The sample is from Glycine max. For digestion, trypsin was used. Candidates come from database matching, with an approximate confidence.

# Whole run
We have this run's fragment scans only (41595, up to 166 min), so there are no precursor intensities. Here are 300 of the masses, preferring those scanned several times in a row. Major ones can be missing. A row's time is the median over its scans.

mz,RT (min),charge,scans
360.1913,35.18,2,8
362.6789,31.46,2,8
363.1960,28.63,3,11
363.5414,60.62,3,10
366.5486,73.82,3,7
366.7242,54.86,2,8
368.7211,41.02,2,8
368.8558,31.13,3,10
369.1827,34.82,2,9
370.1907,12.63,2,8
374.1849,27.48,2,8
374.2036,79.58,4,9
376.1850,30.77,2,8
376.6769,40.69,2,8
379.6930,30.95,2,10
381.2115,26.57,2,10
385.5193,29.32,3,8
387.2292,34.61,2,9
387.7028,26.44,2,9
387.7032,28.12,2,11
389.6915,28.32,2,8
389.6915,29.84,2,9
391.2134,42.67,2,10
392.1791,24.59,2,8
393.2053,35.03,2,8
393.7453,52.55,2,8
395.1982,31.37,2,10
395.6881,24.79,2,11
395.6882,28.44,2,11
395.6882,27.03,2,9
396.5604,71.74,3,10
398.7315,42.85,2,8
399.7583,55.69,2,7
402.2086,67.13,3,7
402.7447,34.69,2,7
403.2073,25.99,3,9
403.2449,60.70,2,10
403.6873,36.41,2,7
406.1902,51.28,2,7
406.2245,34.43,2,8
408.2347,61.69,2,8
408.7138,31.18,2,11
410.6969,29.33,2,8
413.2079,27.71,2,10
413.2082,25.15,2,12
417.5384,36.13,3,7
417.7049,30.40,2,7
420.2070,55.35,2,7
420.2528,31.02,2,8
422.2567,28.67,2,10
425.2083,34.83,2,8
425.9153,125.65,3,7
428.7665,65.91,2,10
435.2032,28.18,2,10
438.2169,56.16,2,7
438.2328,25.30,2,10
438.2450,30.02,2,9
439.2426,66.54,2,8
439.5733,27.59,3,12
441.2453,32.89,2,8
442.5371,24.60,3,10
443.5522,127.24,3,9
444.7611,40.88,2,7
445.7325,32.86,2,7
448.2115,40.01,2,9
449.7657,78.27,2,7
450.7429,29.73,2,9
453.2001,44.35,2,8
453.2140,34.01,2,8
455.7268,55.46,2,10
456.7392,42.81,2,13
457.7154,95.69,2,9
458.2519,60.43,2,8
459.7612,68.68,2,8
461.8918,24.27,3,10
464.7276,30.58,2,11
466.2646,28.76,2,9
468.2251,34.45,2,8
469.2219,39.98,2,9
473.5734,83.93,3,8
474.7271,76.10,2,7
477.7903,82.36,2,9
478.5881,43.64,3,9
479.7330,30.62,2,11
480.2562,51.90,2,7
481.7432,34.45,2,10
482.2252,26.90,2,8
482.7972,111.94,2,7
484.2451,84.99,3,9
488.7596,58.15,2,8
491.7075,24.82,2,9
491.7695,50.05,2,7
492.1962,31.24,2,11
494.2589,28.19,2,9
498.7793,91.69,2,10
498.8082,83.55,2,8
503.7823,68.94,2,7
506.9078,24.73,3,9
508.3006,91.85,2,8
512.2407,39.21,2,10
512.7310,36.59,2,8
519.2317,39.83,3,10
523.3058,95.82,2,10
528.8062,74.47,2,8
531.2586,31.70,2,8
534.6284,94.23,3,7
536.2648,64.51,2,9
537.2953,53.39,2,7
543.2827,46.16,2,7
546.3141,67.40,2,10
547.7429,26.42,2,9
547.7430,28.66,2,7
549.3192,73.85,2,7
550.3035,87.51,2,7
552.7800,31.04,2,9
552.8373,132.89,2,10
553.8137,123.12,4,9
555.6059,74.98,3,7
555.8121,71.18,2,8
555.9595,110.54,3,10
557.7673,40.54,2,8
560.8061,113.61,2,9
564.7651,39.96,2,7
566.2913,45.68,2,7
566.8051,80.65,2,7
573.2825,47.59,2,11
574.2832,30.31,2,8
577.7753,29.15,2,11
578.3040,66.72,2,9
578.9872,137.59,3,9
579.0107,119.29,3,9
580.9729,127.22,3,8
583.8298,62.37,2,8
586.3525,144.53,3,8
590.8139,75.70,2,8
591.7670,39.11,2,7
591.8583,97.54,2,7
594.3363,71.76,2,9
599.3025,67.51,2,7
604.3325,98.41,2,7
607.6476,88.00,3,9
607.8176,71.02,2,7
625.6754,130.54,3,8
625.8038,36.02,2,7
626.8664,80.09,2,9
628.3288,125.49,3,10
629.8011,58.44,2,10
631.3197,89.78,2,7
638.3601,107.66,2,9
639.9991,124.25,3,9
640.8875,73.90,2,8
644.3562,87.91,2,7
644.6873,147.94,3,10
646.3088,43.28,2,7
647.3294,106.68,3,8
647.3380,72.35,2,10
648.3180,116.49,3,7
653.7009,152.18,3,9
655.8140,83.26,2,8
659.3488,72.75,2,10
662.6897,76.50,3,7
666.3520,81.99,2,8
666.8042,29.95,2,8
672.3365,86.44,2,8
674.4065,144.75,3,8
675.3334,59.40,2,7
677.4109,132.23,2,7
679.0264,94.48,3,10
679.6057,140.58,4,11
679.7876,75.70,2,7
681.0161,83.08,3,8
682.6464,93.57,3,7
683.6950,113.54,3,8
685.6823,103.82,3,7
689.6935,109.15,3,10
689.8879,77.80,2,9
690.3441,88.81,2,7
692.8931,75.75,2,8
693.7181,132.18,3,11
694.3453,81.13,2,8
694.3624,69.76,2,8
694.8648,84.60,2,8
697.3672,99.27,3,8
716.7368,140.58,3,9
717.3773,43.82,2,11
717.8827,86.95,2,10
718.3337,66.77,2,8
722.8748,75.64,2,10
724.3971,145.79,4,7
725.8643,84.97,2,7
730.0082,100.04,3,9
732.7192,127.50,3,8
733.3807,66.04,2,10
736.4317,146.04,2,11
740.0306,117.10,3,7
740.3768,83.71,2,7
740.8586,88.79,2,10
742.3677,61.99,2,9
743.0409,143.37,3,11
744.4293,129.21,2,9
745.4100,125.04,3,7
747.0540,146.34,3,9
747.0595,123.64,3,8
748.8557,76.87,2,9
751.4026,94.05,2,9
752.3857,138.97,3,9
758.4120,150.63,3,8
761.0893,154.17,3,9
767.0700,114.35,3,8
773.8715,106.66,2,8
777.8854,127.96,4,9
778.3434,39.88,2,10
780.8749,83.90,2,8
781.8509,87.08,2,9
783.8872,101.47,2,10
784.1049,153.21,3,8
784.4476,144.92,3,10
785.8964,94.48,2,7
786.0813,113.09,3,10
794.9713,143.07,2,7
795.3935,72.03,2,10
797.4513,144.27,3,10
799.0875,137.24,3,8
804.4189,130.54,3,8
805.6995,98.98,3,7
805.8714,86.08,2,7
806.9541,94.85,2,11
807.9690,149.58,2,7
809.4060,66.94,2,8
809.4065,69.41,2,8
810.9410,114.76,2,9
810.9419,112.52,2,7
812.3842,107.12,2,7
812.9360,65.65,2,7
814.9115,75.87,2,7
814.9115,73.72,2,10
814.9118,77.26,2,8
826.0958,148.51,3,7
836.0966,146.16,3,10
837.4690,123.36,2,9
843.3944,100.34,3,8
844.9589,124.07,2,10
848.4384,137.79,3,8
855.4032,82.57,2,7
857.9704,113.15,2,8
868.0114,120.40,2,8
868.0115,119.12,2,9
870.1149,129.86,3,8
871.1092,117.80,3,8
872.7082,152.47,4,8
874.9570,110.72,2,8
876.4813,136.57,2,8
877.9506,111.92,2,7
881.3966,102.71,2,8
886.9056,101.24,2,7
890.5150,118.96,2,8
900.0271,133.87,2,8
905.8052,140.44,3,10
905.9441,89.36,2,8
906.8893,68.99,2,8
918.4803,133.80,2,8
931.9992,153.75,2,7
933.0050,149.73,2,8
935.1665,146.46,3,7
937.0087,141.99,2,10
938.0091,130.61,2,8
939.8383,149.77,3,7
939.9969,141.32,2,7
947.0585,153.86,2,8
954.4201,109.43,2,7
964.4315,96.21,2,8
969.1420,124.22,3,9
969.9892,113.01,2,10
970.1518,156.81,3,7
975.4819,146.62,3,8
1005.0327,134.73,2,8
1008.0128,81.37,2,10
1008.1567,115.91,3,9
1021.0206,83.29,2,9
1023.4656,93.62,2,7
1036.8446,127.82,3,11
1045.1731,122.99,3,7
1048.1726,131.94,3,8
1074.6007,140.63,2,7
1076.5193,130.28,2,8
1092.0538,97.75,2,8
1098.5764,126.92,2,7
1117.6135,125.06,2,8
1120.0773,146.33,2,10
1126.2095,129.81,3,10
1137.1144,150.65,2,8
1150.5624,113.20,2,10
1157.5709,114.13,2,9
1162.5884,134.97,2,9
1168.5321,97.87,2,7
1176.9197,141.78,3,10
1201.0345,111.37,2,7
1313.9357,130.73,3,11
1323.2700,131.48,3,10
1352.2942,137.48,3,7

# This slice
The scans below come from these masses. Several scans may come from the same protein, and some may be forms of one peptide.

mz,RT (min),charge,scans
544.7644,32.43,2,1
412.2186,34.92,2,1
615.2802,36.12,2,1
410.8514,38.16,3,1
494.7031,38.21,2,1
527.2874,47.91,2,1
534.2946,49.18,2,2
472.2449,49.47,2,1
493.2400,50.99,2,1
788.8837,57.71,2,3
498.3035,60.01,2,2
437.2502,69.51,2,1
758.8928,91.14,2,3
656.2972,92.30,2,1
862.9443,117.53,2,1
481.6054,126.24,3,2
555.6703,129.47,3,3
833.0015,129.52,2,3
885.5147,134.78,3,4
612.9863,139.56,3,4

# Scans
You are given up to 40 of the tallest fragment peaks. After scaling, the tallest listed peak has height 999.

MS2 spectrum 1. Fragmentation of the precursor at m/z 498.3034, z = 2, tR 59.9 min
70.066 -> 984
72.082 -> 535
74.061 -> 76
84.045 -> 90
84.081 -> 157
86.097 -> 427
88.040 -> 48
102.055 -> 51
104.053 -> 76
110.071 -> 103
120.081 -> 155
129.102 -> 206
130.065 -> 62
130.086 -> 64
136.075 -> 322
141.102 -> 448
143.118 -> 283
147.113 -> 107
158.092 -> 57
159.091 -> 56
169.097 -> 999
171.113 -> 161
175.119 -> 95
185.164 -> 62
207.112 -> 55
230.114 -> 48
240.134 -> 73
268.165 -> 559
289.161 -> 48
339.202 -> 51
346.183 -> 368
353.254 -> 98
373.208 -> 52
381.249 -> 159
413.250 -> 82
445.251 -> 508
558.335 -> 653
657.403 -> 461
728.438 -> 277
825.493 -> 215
Matches:
#1 VAPAVIVGGGR | 0.99
From: Uncharacterized protein (LOC100810662, I1KVP9)
Peak identities:
imm. P: 70.066
imm. V: 72.082
imm. L/I: 86.097
internal AP-CO: 141.102
a2: 143.118
y1-NH3: 158.092
internal AP: 169.097
b2: 171.113
y1: 175.119
internal APA: 240.134
b3: 268.165
y3: 289.161
b4: 339.202
y4: 346.183
internal PAVI: 381.249
y9 2+: 413.250
y5: 445.251
y6: 558.335
y7: 657.403
y8: 728.438
y9: 825.493

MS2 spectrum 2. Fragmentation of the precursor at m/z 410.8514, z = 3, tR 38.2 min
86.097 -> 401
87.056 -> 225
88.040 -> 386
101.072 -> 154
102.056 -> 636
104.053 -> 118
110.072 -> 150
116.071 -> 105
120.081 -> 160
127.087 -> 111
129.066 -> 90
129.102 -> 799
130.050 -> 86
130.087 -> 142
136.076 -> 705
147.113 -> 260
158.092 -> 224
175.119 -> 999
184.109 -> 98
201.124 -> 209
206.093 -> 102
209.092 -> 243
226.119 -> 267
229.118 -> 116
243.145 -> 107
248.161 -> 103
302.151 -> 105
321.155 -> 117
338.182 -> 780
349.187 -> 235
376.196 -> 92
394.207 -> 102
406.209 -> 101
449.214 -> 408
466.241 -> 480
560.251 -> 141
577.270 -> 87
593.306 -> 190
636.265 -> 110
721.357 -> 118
Matches:
#1 NKYDDEQYR | 0.98
From: Peroxisomal biogenesis factor 11 family protein (LOC100301880, B6ZK00) (or a close relative)
Peak identities:
a1: 87.056
imm. D: 88.040
imm. Q: 101.072
imm. E: 102.056
imm. Y: 136.076
y1-NH3: 158.092
y1: 175.119
b2-NH3: 226.119
b2: 243.145
y2-NH3: 321.155
y2: 338.182
b3: 406.209
y3-NH3: 449.214
y3: 466.241
y4-H2O: 577.270
b5: 636.265

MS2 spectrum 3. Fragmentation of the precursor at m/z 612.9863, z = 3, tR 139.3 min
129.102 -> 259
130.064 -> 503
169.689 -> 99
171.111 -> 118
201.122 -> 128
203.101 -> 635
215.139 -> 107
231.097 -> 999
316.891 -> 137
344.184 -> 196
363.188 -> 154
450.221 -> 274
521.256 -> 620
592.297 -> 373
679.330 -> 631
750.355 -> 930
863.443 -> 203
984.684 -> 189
Matches:
#1 TELSSLITELASAASSEK | 0.99
From: Uncharacterized protein (LOC100810662, I1KVP9)
Peak identities:
y1-H2O: 129.102
internal LS: 201.122
a2: 203.101
internal IT: 215.139
b2: 231.097
b3: 344.184
y3: 363.188
y4: 450.221
y5: 521.256
y6: 592.297
y7: 679.330
y8: 750.355
y9: 863.443

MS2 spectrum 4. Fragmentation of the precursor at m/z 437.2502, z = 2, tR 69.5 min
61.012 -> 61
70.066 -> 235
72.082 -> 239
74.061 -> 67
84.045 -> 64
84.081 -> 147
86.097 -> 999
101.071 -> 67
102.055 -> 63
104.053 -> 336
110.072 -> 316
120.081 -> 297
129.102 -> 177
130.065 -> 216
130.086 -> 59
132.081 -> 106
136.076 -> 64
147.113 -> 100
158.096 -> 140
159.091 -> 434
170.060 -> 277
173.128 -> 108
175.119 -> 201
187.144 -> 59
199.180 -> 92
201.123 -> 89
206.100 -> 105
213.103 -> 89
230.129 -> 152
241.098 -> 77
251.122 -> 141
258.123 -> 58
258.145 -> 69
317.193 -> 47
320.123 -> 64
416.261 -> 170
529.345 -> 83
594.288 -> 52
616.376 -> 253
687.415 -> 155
Matches:
#1 WASIVAAR | 0.99
From: Uncharacterized protein (LOC100810662, I1KVP9)
Peak identities:
imm. V: 72.082
imm. L/I: 86.097
imm. W: 159.091
internal SI-CO: 173.128
y1: 175.119
internal SI: 201.123
a2: 230.129
b2: 258.123
y3: 317.193
y4: 416.261
y5: 529.345
y6: 616.376
y7: 687.415

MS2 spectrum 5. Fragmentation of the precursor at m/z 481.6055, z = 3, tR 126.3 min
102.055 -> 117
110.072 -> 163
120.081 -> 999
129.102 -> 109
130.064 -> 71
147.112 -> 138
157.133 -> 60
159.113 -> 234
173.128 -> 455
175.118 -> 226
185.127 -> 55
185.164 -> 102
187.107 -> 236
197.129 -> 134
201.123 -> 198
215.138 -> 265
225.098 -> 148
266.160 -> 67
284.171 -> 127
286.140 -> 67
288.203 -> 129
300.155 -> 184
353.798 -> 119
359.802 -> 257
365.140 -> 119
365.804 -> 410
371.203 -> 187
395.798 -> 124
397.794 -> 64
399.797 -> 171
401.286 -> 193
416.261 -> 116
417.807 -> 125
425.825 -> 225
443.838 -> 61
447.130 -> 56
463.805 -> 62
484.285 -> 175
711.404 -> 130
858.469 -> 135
Matches:
#1 VSLADVFNIISHK | 0.99
From: starch synthase (LOC100776823, K7K1B5)
Peak identities:
imm. H: 110.072
imm. F: 120.081
y1-H2O: 129.102
y1: 147.112
a2: 159.113
b2: 187.107
y2-H2O: 266.160
y2: 284.171
internal ADV: 286.140
internal LAD: 300.155
y3: 371.203
y4: 484.285

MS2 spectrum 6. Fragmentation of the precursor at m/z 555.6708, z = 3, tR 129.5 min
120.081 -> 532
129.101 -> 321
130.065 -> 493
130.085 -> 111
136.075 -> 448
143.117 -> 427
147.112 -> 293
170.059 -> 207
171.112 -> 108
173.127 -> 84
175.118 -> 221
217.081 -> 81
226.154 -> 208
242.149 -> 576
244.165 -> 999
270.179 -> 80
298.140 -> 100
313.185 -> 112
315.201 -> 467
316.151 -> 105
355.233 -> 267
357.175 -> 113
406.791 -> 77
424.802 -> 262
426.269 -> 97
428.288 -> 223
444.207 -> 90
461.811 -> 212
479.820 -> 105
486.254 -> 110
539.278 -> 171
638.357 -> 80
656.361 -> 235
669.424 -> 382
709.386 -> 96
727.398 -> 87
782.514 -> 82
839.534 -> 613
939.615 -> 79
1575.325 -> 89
Matches:
#1 AGIDTVVAVGLLQLAPK | 0.99
From: Peroxisomal biogenesis factor 11 family protein (LOC100301880, B6ZK00)
Peak identities:
y1-H2O: 129.101
y1-NH3: 130.085
internal GI-CO: 143.117
y1: 147.112
internal GI: 171.112
internal DT: 217.081
y2-H2O: 226.154
b3: 242.149
y2: 244.165
internal VVA: 270.179
internal DTV-H2O: 298.140
internal QLA: 313.185
y3: 315.201
internal DTV: 316.151
internal LLQ: 355.233
b4: 357.175
internal LQLA: 426.269
y4: 428.288
b6-H2O: 539.278
b7-H2O: 638.357
b7: 656.361
y6: 669.424
b8-H2O: 709.386
b8: 727.398
y7: 782.514
y8: 839.534

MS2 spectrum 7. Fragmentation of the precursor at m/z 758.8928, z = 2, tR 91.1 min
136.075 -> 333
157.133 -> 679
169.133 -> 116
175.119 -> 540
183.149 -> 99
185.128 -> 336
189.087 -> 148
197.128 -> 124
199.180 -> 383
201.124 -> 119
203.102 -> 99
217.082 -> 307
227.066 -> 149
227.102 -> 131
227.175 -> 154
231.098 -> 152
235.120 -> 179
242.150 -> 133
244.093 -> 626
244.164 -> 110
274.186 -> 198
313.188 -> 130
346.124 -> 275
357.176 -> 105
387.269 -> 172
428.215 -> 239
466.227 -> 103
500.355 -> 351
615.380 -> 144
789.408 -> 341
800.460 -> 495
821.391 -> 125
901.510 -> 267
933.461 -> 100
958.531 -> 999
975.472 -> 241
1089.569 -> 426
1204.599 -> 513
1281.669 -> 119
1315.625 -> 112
Matches:
#1 ALQDMGTGQDLLVR | 0.99
From: Uncharacterized protein (LOC100810662, I1KVP9)
Peak identities:
a2: 157.133
y1: 175.119
b2: 185.128
internal LL-CO: 199.180
internal LL: 227.175
internal LQ: 242.150
internal QD: 244.093
y2: 274.186
b3: 313.188
internal LQD: 357.176
y3: 387.269
b4: 428.215
y4: 500.355
y5: 615.380
y7: 800.460
y8: 901.510
y9: 958.531
y10: 1089.569
y11: 1204.599
y12-NH3: 1315.625

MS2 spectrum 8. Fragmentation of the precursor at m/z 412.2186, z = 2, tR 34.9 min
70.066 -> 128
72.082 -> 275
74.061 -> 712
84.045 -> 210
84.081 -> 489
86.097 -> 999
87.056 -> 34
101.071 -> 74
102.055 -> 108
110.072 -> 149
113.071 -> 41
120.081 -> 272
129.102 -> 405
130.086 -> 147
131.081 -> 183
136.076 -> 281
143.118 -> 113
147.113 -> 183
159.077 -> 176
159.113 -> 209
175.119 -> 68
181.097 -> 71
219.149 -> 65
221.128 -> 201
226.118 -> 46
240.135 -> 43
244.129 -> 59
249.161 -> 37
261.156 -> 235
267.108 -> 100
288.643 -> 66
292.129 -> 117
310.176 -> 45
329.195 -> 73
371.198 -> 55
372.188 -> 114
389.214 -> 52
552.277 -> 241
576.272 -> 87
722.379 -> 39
Matches:
#1 TGIYQNK | 0.99
From: Peroxisomal biogenesis factor 11 family protein (LOC100301880, B6ZK00)
Peak identities:
a1: 74.061
imm. Q-NH3: 84.045
imm. K-NH3: 84.081
imm. L/I: 86.097
imm. N: 87.056
imm. Q: 101.071
y1-H2O: 129.102
y1-NH3: 130.086
a2: 131.081
imm. Y: 136.076
y1: 147.113
b2: 159.077
y2-NH3: 244.129
y2: 261.156
internal YQ: 292.129
y3-NH3: 372.188
y3: 389.214
y4: 552.277
y6: 722.379

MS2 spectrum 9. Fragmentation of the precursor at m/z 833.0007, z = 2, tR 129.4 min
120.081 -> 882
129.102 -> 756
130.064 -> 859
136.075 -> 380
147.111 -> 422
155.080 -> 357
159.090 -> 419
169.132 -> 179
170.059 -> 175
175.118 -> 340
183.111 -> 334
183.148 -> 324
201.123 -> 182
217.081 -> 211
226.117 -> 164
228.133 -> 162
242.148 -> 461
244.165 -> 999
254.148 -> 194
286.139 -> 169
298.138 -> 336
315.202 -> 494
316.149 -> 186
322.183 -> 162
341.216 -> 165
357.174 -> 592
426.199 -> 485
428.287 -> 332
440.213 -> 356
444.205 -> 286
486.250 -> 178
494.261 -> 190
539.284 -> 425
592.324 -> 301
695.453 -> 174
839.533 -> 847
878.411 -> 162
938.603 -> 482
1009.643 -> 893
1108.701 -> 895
Same neutral mass as scan 6, in a different charge state and at about the same time. The peaks in common include scan 6's b3, b4, y1, y2, y3, y4 and y8.
Matches:
#1 AGIDTVVAVGLLQLAPK | 0.99
From: Peroxisomal biogenesis factor 11 family protein (LOC100301880, B6ZK00)
Peak identities:
y1-H2O: 129.102
y1: 147.111
internal TV-H2O: 183.111
internal TV: 201.123
internal DT: 217.081
internal AVG: 228.133
b3: 242.148
y2: 244.165
internal GID: 286.139
internal DTV-H2O: 298.138
y3: 315.202
internal DTV: 316.149
internal AVGL: 341.216
b4: 357.174
y4: 428.287
b5-H2O: 440.213
b6-H2O: 539.284
y8: 839.533
y9: 938.603
y10: 1009.643
y11: 1108.701

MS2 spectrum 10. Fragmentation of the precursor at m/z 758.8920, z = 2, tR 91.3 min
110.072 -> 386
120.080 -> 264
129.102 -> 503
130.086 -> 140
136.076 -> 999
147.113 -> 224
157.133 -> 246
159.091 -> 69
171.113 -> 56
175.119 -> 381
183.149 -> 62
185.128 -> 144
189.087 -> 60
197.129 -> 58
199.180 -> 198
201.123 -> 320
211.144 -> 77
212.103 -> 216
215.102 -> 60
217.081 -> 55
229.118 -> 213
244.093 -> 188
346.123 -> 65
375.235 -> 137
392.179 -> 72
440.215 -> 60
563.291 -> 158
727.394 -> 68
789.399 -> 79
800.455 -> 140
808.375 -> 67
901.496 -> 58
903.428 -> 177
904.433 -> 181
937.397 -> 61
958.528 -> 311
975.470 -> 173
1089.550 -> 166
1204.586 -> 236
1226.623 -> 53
The same precursor as scan 7 and at about the same time. Recurring here: that scan's b2, y1, y7, y8, y9, y10 and y11.
Matches:
#1 ALQDMGTGQDLLVR | 0.99
From: Uncharacterized protein (LOC100810662, I1KVP9)
Peak identities:
a2: 157.133
y1: 175.119
b2: 185.128
y7: 800.455
y8: 901.496
y9: 958.528
y10: 1089.550
y11: 1204.586

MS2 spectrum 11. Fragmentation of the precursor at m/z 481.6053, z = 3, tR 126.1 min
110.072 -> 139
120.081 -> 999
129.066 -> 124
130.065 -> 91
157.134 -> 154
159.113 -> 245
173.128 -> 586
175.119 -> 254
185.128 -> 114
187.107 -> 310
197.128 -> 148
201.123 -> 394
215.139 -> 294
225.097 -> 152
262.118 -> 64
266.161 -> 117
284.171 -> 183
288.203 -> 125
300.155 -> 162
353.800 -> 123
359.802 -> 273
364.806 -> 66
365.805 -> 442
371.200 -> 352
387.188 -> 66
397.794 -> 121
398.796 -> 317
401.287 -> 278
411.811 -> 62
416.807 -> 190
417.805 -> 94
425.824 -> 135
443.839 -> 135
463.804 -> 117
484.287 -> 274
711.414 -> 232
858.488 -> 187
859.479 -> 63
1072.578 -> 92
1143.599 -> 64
Same precursor as scan 5 and at about the same time. Shared peaks include that scan's b2, y2, y3 and y4.
Matches:
#1 VSLADVFNIISHK | 0.99
From: starch synthase (LOC100776823, K7K1B5)
Peak identities:
imm. H: 110.072
imm. F: 120.081
a2: 159.113
b2: 187.107
y2-H2O: 266.161
y2: 284.171
internal LAD: 300.155
y3: 371.200
internal SLAD: 387.188
y4: 484.287
y6: 711.414
y7: 858.488
y9: 1072.578

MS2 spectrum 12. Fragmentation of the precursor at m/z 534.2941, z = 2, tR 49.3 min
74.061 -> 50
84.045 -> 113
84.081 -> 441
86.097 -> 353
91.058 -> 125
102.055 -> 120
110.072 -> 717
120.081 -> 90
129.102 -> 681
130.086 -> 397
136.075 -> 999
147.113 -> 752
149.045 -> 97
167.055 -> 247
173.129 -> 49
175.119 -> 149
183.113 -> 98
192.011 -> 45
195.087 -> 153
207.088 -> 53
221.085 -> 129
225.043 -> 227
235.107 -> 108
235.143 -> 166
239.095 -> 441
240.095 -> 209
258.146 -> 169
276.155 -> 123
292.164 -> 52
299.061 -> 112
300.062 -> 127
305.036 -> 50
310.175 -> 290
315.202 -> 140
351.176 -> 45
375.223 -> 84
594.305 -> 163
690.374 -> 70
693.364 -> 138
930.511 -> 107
Matches:
#1 HGGVSVGVVEK | 0.99
From: a variant or close relative of Uncharacterized protein (LOC100810662, I1KVP9)
Peak identities:
imm. E-H2O: 84.045
imm. K-NH3: 84.081
imm. E: 102.055
imm. H: 110.072
y1-H2O: 129.102
y1-NH3: 130.086
y1: 147.113
b2: 195.087
y2-H2O: 258.146
y2: 276.155
b4: 351.176
y3: 375.223
b7: 594.305
b8: 693.364

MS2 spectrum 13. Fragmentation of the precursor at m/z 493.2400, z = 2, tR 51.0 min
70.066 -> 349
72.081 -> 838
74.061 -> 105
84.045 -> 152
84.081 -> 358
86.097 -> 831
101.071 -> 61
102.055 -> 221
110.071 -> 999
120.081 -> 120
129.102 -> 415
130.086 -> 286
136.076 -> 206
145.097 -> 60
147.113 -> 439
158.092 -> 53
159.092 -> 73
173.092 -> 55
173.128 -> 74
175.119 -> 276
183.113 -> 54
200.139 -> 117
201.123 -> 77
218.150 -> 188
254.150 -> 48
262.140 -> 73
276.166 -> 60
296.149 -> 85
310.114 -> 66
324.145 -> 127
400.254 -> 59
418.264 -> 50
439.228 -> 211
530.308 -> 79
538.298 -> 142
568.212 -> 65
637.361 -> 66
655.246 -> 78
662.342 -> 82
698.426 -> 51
Matches:
#1 HWEDSIAK | 0.99
From: MLO-like protein (LOC100785800, I1JSC7)
Peak identities:
imm. E-H2O: 84.045
imm. K-NH3: 84.081
imm. L/I: 86.097
imm. E: 102.055
imm. H: 110.071
y1-H2O: 129.102
y1-NH3: 130.086
y1: 147.113
imm. W: 159.092
y2-H2O: 200.139
y2-NH3: 201.123
y2: 218.150
a2: 296.149
b2: 324.145
y4-H2O: 400.254
y4: 418.264
b4: 568.212
b5: 655.246

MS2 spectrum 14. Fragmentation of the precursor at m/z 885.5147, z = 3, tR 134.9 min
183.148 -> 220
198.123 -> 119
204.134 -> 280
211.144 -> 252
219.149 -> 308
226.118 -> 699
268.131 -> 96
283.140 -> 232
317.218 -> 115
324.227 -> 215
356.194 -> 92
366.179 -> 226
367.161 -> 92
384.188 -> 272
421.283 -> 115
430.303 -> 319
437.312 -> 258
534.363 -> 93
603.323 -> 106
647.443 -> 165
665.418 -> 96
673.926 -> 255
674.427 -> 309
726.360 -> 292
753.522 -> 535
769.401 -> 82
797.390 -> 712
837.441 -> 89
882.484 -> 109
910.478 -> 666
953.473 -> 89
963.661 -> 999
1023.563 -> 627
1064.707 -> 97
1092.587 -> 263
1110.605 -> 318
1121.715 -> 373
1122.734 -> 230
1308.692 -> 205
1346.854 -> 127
Matches:
#1 FVNDLHALISPTPQGTPLPLILLGK | 0.99
From: Peroxisomal biogenesis factor 11 family protein (LOC100301880, B6ZK00)
Peak identities:
internal PL-CO: 183.148
internal PQ-CO: 198.123
y2: 204.134
internal PL: 211.144
a2: 219.149
internal PQ: 226.118
internal PQG: 283.140
y3: 317.218
internal LPL: 324.227
internal DLH: 366.179
internal TPQG: 384.188
internal PLPL: 421.283
y4: 430.303
internal LPLI: 437.312
internal PLPLI: 534.363
y13-NH3 2+: 665.418
y13 2+: 673.926
y13 2+ iso1: 674.427
b6: 726.360
y7: 753.522
a7: 769.401
b7: 797.390
b16-H2O 2+: 837.441
a8: 882.484
b8: 910.478
y9: 963.661
b9: 1023.563
y10: 1064.707
b10-H2O: 1092.587
b10: 1110.605
b12: 1308.692
y13: 1346.854

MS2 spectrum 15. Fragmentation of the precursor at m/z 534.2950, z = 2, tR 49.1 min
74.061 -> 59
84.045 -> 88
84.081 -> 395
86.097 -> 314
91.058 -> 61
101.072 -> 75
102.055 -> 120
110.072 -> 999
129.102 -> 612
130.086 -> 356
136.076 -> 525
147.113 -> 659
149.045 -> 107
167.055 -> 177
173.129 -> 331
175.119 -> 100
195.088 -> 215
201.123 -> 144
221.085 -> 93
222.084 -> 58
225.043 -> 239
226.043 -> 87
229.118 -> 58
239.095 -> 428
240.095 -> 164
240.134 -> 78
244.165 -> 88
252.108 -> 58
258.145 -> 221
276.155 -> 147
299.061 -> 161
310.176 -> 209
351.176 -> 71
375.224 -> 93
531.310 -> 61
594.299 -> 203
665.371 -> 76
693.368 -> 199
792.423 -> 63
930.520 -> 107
The same precursor as scan 12 and at about the same time. Recurring here: scan 12's b2, b4, b7, b8, y1, y2 and y3.
Matches:
#1 HGGVSVGVVEK | 0.99
From: a variant or close relative of Uncharacterized protein (LOC100810662, I1KVP9)
Peak identities:
imm. E-H2O: 84.045
imm. K-NH3: 84.081
imm. E: 102.055
imm. H: 110.072
y1-H2O: 129.102
y1-NH3: 130.086
y1: 147.113
b2: 195.088
internal VE-CO: 201.123
internal VE: 229.118
b3: 252.108
y2-H2O: 258.145
y2: 276.155
b4: 351.176
y3: 375.224
y5: 531.310
b7: 594.299
a8: 665.371
b8: 693.368
y10: 930.520

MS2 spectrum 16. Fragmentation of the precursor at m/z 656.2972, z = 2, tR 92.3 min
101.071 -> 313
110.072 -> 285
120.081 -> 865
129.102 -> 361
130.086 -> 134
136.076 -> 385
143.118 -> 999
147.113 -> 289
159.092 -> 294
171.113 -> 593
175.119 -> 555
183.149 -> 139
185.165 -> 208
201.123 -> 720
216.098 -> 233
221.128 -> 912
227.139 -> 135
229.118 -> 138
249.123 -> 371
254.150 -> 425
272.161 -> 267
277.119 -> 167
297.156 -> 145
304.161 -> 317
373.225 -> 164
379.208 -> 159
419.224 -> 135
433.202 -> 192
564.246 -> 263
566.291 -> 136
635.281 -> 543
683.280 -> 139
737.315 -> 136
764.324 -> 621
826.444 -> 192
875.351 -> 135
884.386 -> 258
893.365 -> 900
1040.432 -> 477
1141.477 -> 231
Matches:
#1 GLTFEEAMEER | 0.99
From: Uncharacterized protein (LOC100810662, I1KVP9)
Peak identities:
imm. F: 120.081
a2: 143.118
b2: 171.113
y1: 175.119
internal TF-CO: 221.128
internal TF: 249.123
b3-H2O: 254.150
b3: 272.161
internal FE: 277.119
y2: 304.161
b4: 419.224
y3: 433.202
y4: 564.246
y5: 635.281
y6: 764.324
y7-H2O: 875.351
y7: 893.365
y8: 1040.432
y9: 1141.477

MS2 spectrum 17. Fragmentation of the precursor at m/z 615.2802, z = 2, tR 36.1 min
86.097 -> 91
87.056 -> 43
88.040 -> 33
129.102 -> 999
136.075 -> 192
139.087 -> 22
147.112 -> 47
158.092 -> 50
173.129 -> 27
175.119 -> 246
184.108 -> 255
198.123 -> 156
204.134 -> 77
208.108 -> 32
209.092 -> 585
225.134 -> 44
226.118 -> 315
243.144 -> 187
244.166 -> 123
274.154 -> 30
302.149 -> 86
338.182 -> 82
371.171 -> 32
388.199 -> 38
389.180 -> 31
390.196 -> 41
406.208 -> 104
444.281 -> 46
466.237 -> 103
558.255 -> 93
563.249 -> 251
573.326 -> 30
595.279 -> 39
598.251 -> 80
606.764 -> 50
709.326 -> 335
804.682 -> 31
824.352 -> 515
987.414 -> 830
Matches:
#1 NKYDNEQYR | 0.99
From: Peroxisomal biogenesis factor 11 family protein (LOC100301880, B6ZK00)
Peak identities:
a1: 87.056
imm. D: 88.040
imm. Y: 136.075
y1-NH3: 158.092
y1: 175.119
b2-H2O: 225.134
b2-NH3: 226.118
b2: 243.144
y2: 338.182
b3-H2O: 388.199
b3-NH3: 389.180
b3: 406.208
y3: 466.237
y8 2+: 558.255
y4: 595.279
precursor-NH3 2+: 606.764
y5: 709.326
y6: 824.352
y7: 987.414

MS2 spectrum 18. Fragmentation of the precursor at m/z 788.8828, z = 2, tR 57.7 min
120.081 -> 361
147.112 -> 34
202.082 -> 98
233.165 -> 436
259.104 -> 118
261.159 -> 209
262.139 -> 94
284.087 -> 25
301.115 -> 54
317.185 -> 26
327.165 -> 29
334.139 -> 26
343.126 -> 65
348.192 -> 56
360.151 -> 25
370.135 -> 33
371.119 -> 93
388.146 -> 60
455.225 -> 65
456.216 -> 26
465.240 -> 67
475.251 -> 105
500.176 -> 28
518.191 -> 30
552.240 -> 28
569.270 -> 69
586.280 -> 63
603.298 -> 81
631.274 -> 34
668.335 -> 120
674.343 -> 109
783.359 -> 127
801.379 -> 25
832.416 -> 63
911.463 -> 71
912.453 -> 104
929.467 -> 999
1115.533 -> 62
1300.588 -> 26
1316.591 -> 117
Matches:
#1 FLSNGEPGTAQNVDK | 0.99
From: Peroxisomal biogenesis factor 11 family protein (LOC100301880, B6ZK00)
Peak identities:
imm. F: 120.081
y1: 147.112
internal SN: 202.082
a2: 233.165
internal SNG: 259.104
b2: 261.159
y2: 262.139
internal NGE: 301.115
internal PGTA: 327.165
b3: 348.192
internal SNGE: 388.146
internal PGTAQ: 455.225
y9 2+: 465.240
y4: 475.251
internal PGTAQN: 569.270
y5-NH3: 586.280
b6-NH3: 631.274
y6: 674.343
y8: 832.416
y9-H2O: 911.463
y9-NH3: 912.453
y9: 929.467
y11: 1115.533
y13: 1316.591

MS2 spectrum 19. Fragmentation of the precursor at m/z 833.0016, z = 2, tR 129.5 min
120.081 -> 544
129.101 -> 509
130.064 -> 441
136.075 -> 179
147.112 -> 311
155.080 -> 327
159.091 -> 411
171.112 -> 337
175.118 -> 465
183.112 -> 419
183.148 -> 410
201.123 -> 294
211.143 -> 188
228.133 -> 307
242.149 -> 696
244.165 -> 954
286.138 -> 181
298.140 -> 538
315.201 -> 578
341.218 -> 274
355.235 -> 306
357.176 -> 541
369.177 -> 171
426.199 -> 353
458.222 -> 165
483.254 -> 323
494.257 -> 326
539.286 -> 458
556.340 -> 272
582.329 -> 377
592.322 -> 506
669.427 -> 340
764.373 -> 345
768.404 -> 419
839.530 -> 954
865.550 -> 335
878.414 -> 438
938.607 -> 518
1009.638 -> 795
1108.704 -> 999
The same precursor as scan 9 and at about the same time. Recurring here: scan 9's b4, y1, y2, y3, y8, y9, y10 and y11.
Matches:
#1 AGIDTVVAVGLLQLAPK | 0.99
From: Peroxisomal biogenesis factor 11 family protein (LOC100301880, B6ZK00)
Peak identities:
y1-H2O: 129.101
y1: 147.112
internal GI: 171.112
internal TV-H2O: 183.112
internal TV: 201.123
internal AVG: 228.133
b3: 242.149
y2: 244.165
internal GID: 286.138
y3: 315.201
internal AVGL: 341.218
internal LLQ: 355.235
b4: 357.176
b5: 458.222
b6-H2O: 539.286
y5: 556.340
y6: 669.427
y8: 839.530
y9: 938.607
y10: 1009.638
y11: 1108.704

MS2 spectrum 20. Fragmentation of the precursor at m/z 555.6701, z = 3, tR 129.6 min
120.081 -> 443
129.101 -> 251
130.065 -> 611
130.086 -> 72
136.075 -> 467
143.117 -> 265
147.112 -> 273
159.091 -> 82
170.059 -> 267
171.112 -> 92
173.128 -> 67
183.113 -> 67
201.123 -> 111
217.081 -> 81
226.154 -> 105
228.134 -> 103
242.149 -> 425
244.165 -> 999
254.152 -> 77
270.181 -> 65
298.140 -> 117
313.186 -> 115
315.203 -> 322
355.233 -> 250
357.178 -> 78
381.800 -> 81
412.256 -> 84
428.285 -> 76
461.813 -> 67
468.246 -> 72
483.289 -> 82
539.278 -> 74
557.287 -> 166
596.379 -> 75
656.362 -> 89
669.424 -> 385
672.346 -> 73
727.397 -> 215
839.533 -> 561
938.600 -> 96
Same neutral mass as scan 19, at another charge and at about the same time. The peaks in common include that scan's b3, b4, y1, y2, y3, y6, y8 and y9.
Matches:
#1 AGIDTVVAVGLLQLAPK | 0.99
From: Peroxisomal biogenesis factor 11 family protein (LOC100301880, B6ZK00)
Peak identities:
y1-H2O: 129.101
y1-NH3: 130.086
internal GI-CO: 143.117
y1: 147.112
internal GI: 171.112
internal TV-CO: 173.128
internal TV-H2O: 183.113
internal TV: 201.123
internal DT: 217.081
y2-H2O: 226.154
internal AVG: 228.134
b3: 242.149
y2: 244.165
internal VVA: 270.181
internal QLA: 313.186
y3: 315.203
internal LLQ: 355.233
b4: 357.178
internal GLLQ: 412.256
y4: 428.285
b6-H2O: 539.278
b6: 557.287
b7: 656.362
y6: 669.424
b8: 727.397
y8: 839.533
y9: 938.600

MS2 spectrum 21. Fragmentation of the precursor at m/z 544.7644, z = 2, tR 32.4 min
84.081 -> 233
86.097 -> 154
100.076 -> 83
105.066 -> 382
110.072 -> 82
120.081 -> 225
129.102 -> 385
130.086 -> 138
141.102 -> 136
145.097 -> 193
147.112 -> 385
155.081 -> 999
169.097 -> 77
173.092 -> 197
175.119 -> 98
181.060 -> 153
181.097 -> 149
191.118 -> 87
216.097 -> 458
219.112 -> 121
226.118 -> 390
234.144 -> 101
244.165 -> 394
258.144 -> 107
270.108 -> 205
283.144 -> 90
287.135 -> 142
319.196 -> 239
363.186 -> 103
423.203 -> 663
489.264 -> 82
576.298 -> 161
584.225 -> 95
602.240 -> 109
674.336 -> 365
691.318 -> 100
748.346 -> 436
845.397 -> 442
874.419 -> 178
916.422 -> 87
Matches:
#1 ATAPGDSSSAPK | 0.99
From: MLO-like protein (LOC100785800, I1JSC7)
Peak identities:
imm. K-NH3: 84.081
y1-H2O: 129.102
y1-NH3: 130.086
internal AP-CO: 141.102
a2: 145.097
y1: 147.112
b2-H2O: 155.081
internal AP: 169.097
b2: 173.092
b3-H2O: 226.118
y2: 244.165
internal PGD: 270.108
y9 2+: 423.203
y5: 489.264
y6: 576.298
y7: 691.318
y8: 748.346
y9: 845.397
Probably mixed in: SQAEPVDSEK (2+), giving b2 216.097, b3 287.135, y3 363.186, y6 674.336, y8 874.419

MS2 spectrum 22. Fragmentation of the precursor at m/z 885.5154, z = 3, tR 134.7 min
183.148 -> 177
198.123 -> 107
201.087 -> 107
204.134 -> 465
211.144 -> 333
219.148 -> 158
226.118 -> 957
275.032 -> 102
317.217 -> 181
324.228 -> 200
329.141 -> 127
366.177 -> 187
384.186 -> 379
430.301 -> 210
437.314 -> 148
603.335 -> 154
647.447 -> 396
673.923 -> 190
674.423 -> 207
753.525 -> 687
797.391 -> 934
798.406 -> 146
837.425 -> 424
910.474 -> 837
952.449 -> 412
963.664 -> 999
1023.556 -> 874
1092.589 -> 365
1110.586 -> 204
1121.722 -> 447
Same precursor as scan 14 and at about the same time. Recurring here: scan 14's b9, b10, y2, y3, y4, y7, y9 and y13 2+.
Matches:
#1 FVNDLHALISPTPQGTPLPLILLGK | 0.90
From: Peroxisomal biogenesis factor 11 family protein (LOC100301880, B6ZK00)
Peak identities:
internal PL-CO: 183.148
internal PQ-CO: 198.123
y2: 204.134
internal PL: 211.144
a2: 219.148
internal PQ: 226.118
y3: 317.217
internal LPL: 324.228
internal DLH: 366.177
internal TPQG: 384.186
y4: 430.301
internal LPLI: 437.314
internal PLPLIL: 647.447
y13 2+: 673.923
y13 2+ iso1: 674.423
y7: 753.525
b7: 797.391
b16-H2O 2+: 837.425
b8: 910.474
y9: 963.664
b9: 1023.556
b10-H2O: 1092.589
b10: 1110.586
y11: 1121.722

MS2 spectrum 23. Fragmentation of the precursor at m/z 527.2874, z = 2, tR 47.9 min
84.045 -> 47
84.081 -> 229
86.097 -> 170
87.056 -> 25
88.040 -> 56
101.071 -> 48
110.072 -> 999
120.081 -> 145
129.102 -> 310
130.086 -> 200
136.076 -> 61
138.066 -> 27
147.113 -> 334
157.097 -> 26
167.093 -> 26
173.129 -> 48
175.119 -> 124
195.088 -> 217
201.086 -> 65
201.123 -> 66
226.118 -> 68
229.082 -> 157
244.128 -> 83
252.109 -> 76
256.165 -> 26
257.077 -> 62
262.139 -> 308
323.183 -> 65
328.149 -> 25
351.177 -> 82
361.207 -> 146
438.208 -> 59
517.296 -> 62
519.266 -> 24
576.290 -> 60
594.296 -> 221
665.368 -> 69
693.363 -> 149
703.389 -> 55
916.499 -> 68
Matches:
#1 HGGVSVGVVDK | 0.99
From: Uncharacterized protein (LOC100810662, I1KVP9)
Peak identities:
imm. K-NH3: 84.081
imm. D: 88.040
imm. H: 110.072
y1-H2O: 129.102
y1-NH3: 130.086
y1: 147.113
internal GV: 157.097
a2: 167.093
b2: 195.088
y2-H2O: 244.128
b3: 252.109
internal VGV: 256.165
y2: 262.139
a4: 323.183
b4: 351.177
y3: 361.207
b5: 438.208
y5: 517.296
b6-H2O: 519.266
b7-H2O: 576.290
b7: 594.296
a8: 665.368
b8: 693.363
y7: 703.389
y10: 916.499

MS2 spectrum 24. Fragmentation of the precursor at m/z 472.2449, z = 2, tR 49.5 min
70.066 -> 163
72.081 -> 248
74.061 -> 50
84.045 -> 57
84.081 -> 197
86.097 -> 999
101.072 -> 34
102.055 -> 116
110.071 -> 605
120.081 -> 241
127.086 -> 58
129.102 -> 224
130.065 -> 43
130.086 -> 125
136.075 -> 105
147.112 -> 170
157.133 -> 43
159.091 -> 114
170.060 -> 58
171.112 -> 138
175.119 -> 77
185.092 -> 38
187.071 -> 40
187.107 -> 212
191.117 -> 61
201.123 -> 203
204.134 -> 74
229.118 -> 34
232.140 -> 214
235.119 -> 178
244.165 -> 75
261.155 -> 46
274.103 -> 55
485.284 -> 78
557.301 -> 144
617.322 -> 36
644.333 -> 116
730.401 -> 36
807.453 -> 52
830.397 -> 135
Matches:
#1 IGESPIDGR | 0.99
From: a variant or close relative of Uncharacterized protein (LOC100810662, I1KVP9)
Peak identities:
imm. P: 70.066
imm. E-H2O: 84.045
imm. L/I: 86.097
imm. E: 102.055
b2: 171.112
y1: 175.119
y2: 232.140
internal GES: 274.103
y5: 557.301
y6: 644.333
y8: 830.397

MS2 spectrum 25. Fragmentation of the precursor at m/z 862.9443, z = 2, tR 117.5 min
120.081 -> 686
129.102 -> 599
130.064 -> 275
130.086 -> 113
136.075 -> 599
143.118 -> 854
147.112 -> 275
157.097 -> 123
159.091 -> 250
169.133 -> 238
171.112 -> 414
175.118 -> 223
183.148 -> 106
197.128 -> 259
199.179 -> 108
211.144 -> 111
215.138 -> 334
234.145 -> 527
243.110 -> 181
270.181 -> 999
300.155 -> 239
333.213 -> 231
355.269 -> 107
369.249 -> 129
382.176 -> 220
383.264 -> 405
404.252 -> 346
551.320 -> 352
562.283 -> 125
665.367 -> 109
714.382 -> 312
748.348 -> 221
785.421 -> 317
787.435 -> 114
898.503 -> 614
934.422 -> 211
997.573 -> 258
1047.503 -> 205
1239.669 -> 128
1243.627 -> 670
Matches:
#1 GLEDANQVLAYFAVSK | 0.99
From: Uncharacterized protein (LOC100810662, I1KVP9)
Peak identities:
imm. F: 120.081
y1-H2O: 129.102
y1-NH3: 130.086
imm. Y: 136.075
a2: 143.118
y1: 147.112
b2: 171.112
y2: 234.145
internal NQ: 243.110
b3: 300.155
y3: 333.213
internal AYF: 382.176
y4: 404.252
y5: 551.320
y6: 714.382
y7: 785.421
y8: 898.503
y9: 997.573
y11: 1239.669

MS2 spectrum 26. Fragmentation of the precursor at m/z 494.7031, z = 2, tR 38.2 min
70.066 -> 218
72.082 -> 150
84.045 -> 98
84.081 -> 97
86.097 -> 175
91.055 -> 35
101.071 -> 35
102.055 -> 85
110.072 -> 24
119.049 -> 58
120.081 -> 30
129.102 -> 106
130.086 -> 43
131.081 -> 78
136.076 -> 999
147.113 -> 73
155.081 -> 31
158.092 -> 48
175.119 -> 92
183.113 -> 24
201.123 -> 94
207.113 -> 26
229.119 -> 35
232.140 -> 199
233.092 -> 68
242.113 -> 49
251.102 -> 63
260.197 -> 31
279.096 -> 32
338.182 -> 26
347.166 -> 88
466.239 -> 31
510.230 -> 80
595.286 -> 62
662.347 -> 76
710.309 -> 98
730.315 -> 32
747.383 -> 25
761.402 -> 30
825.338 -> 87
Against scan 2, the neutral mass is about 242.14 Da lighter. The peaks in common include that scan's y1, y2 and y3.
Matches:
#1 YDDEQYR | 0.99
From: Peroxisomal biogenesis factor 11 family protein (LOC100301880, B6ZK00) (or a close relative)
Peak identities:
imm. E-H2O: 84.045
imm. Q: 101.071
imm. E: 102.055
imm. Y: 136.076
y1-NH3: 158.092
y1: 175.119
a2: 251.102
b2: 279.096
y2: 338.182
y3: 466.239
y4: 595.286
y5: 710.309
y6: 825.338

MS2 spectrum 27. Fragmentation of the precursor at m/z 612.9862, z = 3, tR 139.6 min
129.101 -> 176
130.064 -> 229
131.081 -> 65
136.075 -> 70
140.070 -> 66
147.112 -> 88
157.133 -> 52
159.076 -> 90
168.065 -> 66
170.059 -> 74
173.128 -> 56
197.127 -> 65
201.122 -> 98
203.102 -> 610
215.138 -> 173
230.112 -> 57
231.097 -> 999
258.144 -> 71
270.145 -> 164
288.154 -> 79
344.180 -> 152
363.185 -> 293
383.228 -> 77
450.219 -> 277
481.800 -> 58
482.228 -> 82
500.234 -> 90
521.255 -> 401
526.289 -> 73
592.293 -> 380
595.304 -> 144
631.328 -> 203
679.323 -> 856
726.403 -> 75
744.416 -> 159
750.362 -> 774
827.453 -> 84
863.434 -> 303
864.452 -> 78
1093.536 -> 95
The same precursor as scan 3 and at about the same time. Recurring here: that scan's b2, b3, y3, y4, y5, y6, y7 and y8.
Matches:
#1 TELSSLITELASAASSEK | 0.99
From: Uncharacterized protein (LOC100810662, I1KVP9)
Peak identities:
y1-H2O: 129.101
internal AS-CO: 131.081
y1: 147.112
internal AS: 159.076
internal LS-CO: 173.128
internal IT-H2O: 197.127
internal LS: 201.122
a2: 203.102
internal IT: 215.138
internal ASA: 230.112
b2: 231.097
y2-H2O: 258.144
internal LSS-H2O: 270.145
internal LSS: 288.154
b3: 344.180
y3: 363.185
y4: 450.219
b5-H2O: 500.234
y5: 521.255
y6: 592.293
y12-NH3 2+: 595.304
b6: 631.328
y7: 679.323
b7-H2O: 726.403
b7: 744.416
y8: 750.362
b8-H2O: 827.453
y11: 1093.536

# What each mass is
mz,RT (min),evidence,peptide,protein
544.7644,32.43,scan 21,ATAPGDSSSAPK,MLO-like protein (I1JSC7)
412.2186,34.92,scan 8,TGIYQNK,Peroxisomal biogenesis factor 11 family protein (B6ZK00)
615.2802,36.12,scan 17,NKYDNEQYR,Peroxisomal biogenesis factor 11 family protein (B6ZK00)
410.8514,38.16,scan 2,NKYDDEQYR,Peroxisomal biogenesis factor 11 family protein (B6ZK00) (or a close relative)
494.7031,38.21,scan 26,YDDEQYR,Peroxisomal biogenesis factor 11 family protein (B6ZK00) (or a close relative)
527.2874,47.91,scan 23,HGGVSVGVVDK,Uncharacterized protein (I1KVP9)
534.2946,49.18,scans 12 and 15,HGGVSVGVVEK,a variant or close relative of Uncharacterized protein (I1KVP9)
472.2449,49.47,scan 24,IGESPIDGR,a variant or close relative of Uncharacterized protein (I1KVP9)
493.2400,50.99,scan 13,HWEDSIAK,MLO-like protein (I1JSC7)
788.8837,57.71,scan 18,FLSNGEPGTAQNVDK,Peroxisomal biogenesis factor 11 family protein (B6ZK00)
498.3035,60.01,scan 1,VAPAVIVGGGR,Uncharacterized protein (I1KVP9)
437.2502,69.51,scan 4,WASIVAAR,Uncharacterized protein (I1KVP9)
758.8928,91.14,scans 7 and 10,ALQDMGTGQDLLVR,Uncharacterized protein (I1KVP9)
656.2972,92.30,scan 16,GLTFEEAMEER,Uncharacterized protein (I1KVP9)
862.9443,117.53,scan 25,GLEDANQVLAYFAVSK,Uncharacterized protein (I1KVP9)
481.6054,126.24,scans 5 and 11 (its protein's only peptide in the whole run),VSLADVFNIISHK,starch synthase (K7K1B5) (rests on one peptide)
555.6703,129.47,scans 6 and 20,AGIDTVVAVGLLQLAPK,Peroxisomal biogenesis factor 11 family protein (B6ZK00)
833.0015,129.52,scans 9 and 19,AGIDTVVAVGLLQLAPK,Peroxisomal biogenesis factor 11 family protein (B6ZK00)
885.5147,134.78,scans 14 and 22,FVNDLHALISPTPQGTPLPLILLGK,Peroxisomal biogenesis factor 11 family protein (B6ZK00)
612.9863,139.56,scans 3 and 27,TELSSLITELASAASSEK,Uncharacterized protein (I1KVP9)

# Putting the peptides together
- Scans 1, 3, 4, 7, 10, 12, 15, 16, 23, 24, 25 and 27: 9 peptides of Uncharacterized protein (LOC100810662, I1KVP9) or of its close relatives.
- Scans 2, 6, 8, 9, 14, 17, 18, 19, 20, 22 and 26: 7 peptides of Peroxisomal biogenesis factor 11 family protein (LOC100301880, B6ZK00). These scans cover residues 37-51, 65-89, 110-116, 163-171 and 187-203 of its 235 residues. 2 of the peptides could also come from a close relative.
- Scans 13 and 21: 2 peptides of MLO-like protein (LOC100785800, I1JSC7). These scans cover residues 185-192 and 488-499 of its 506 residues.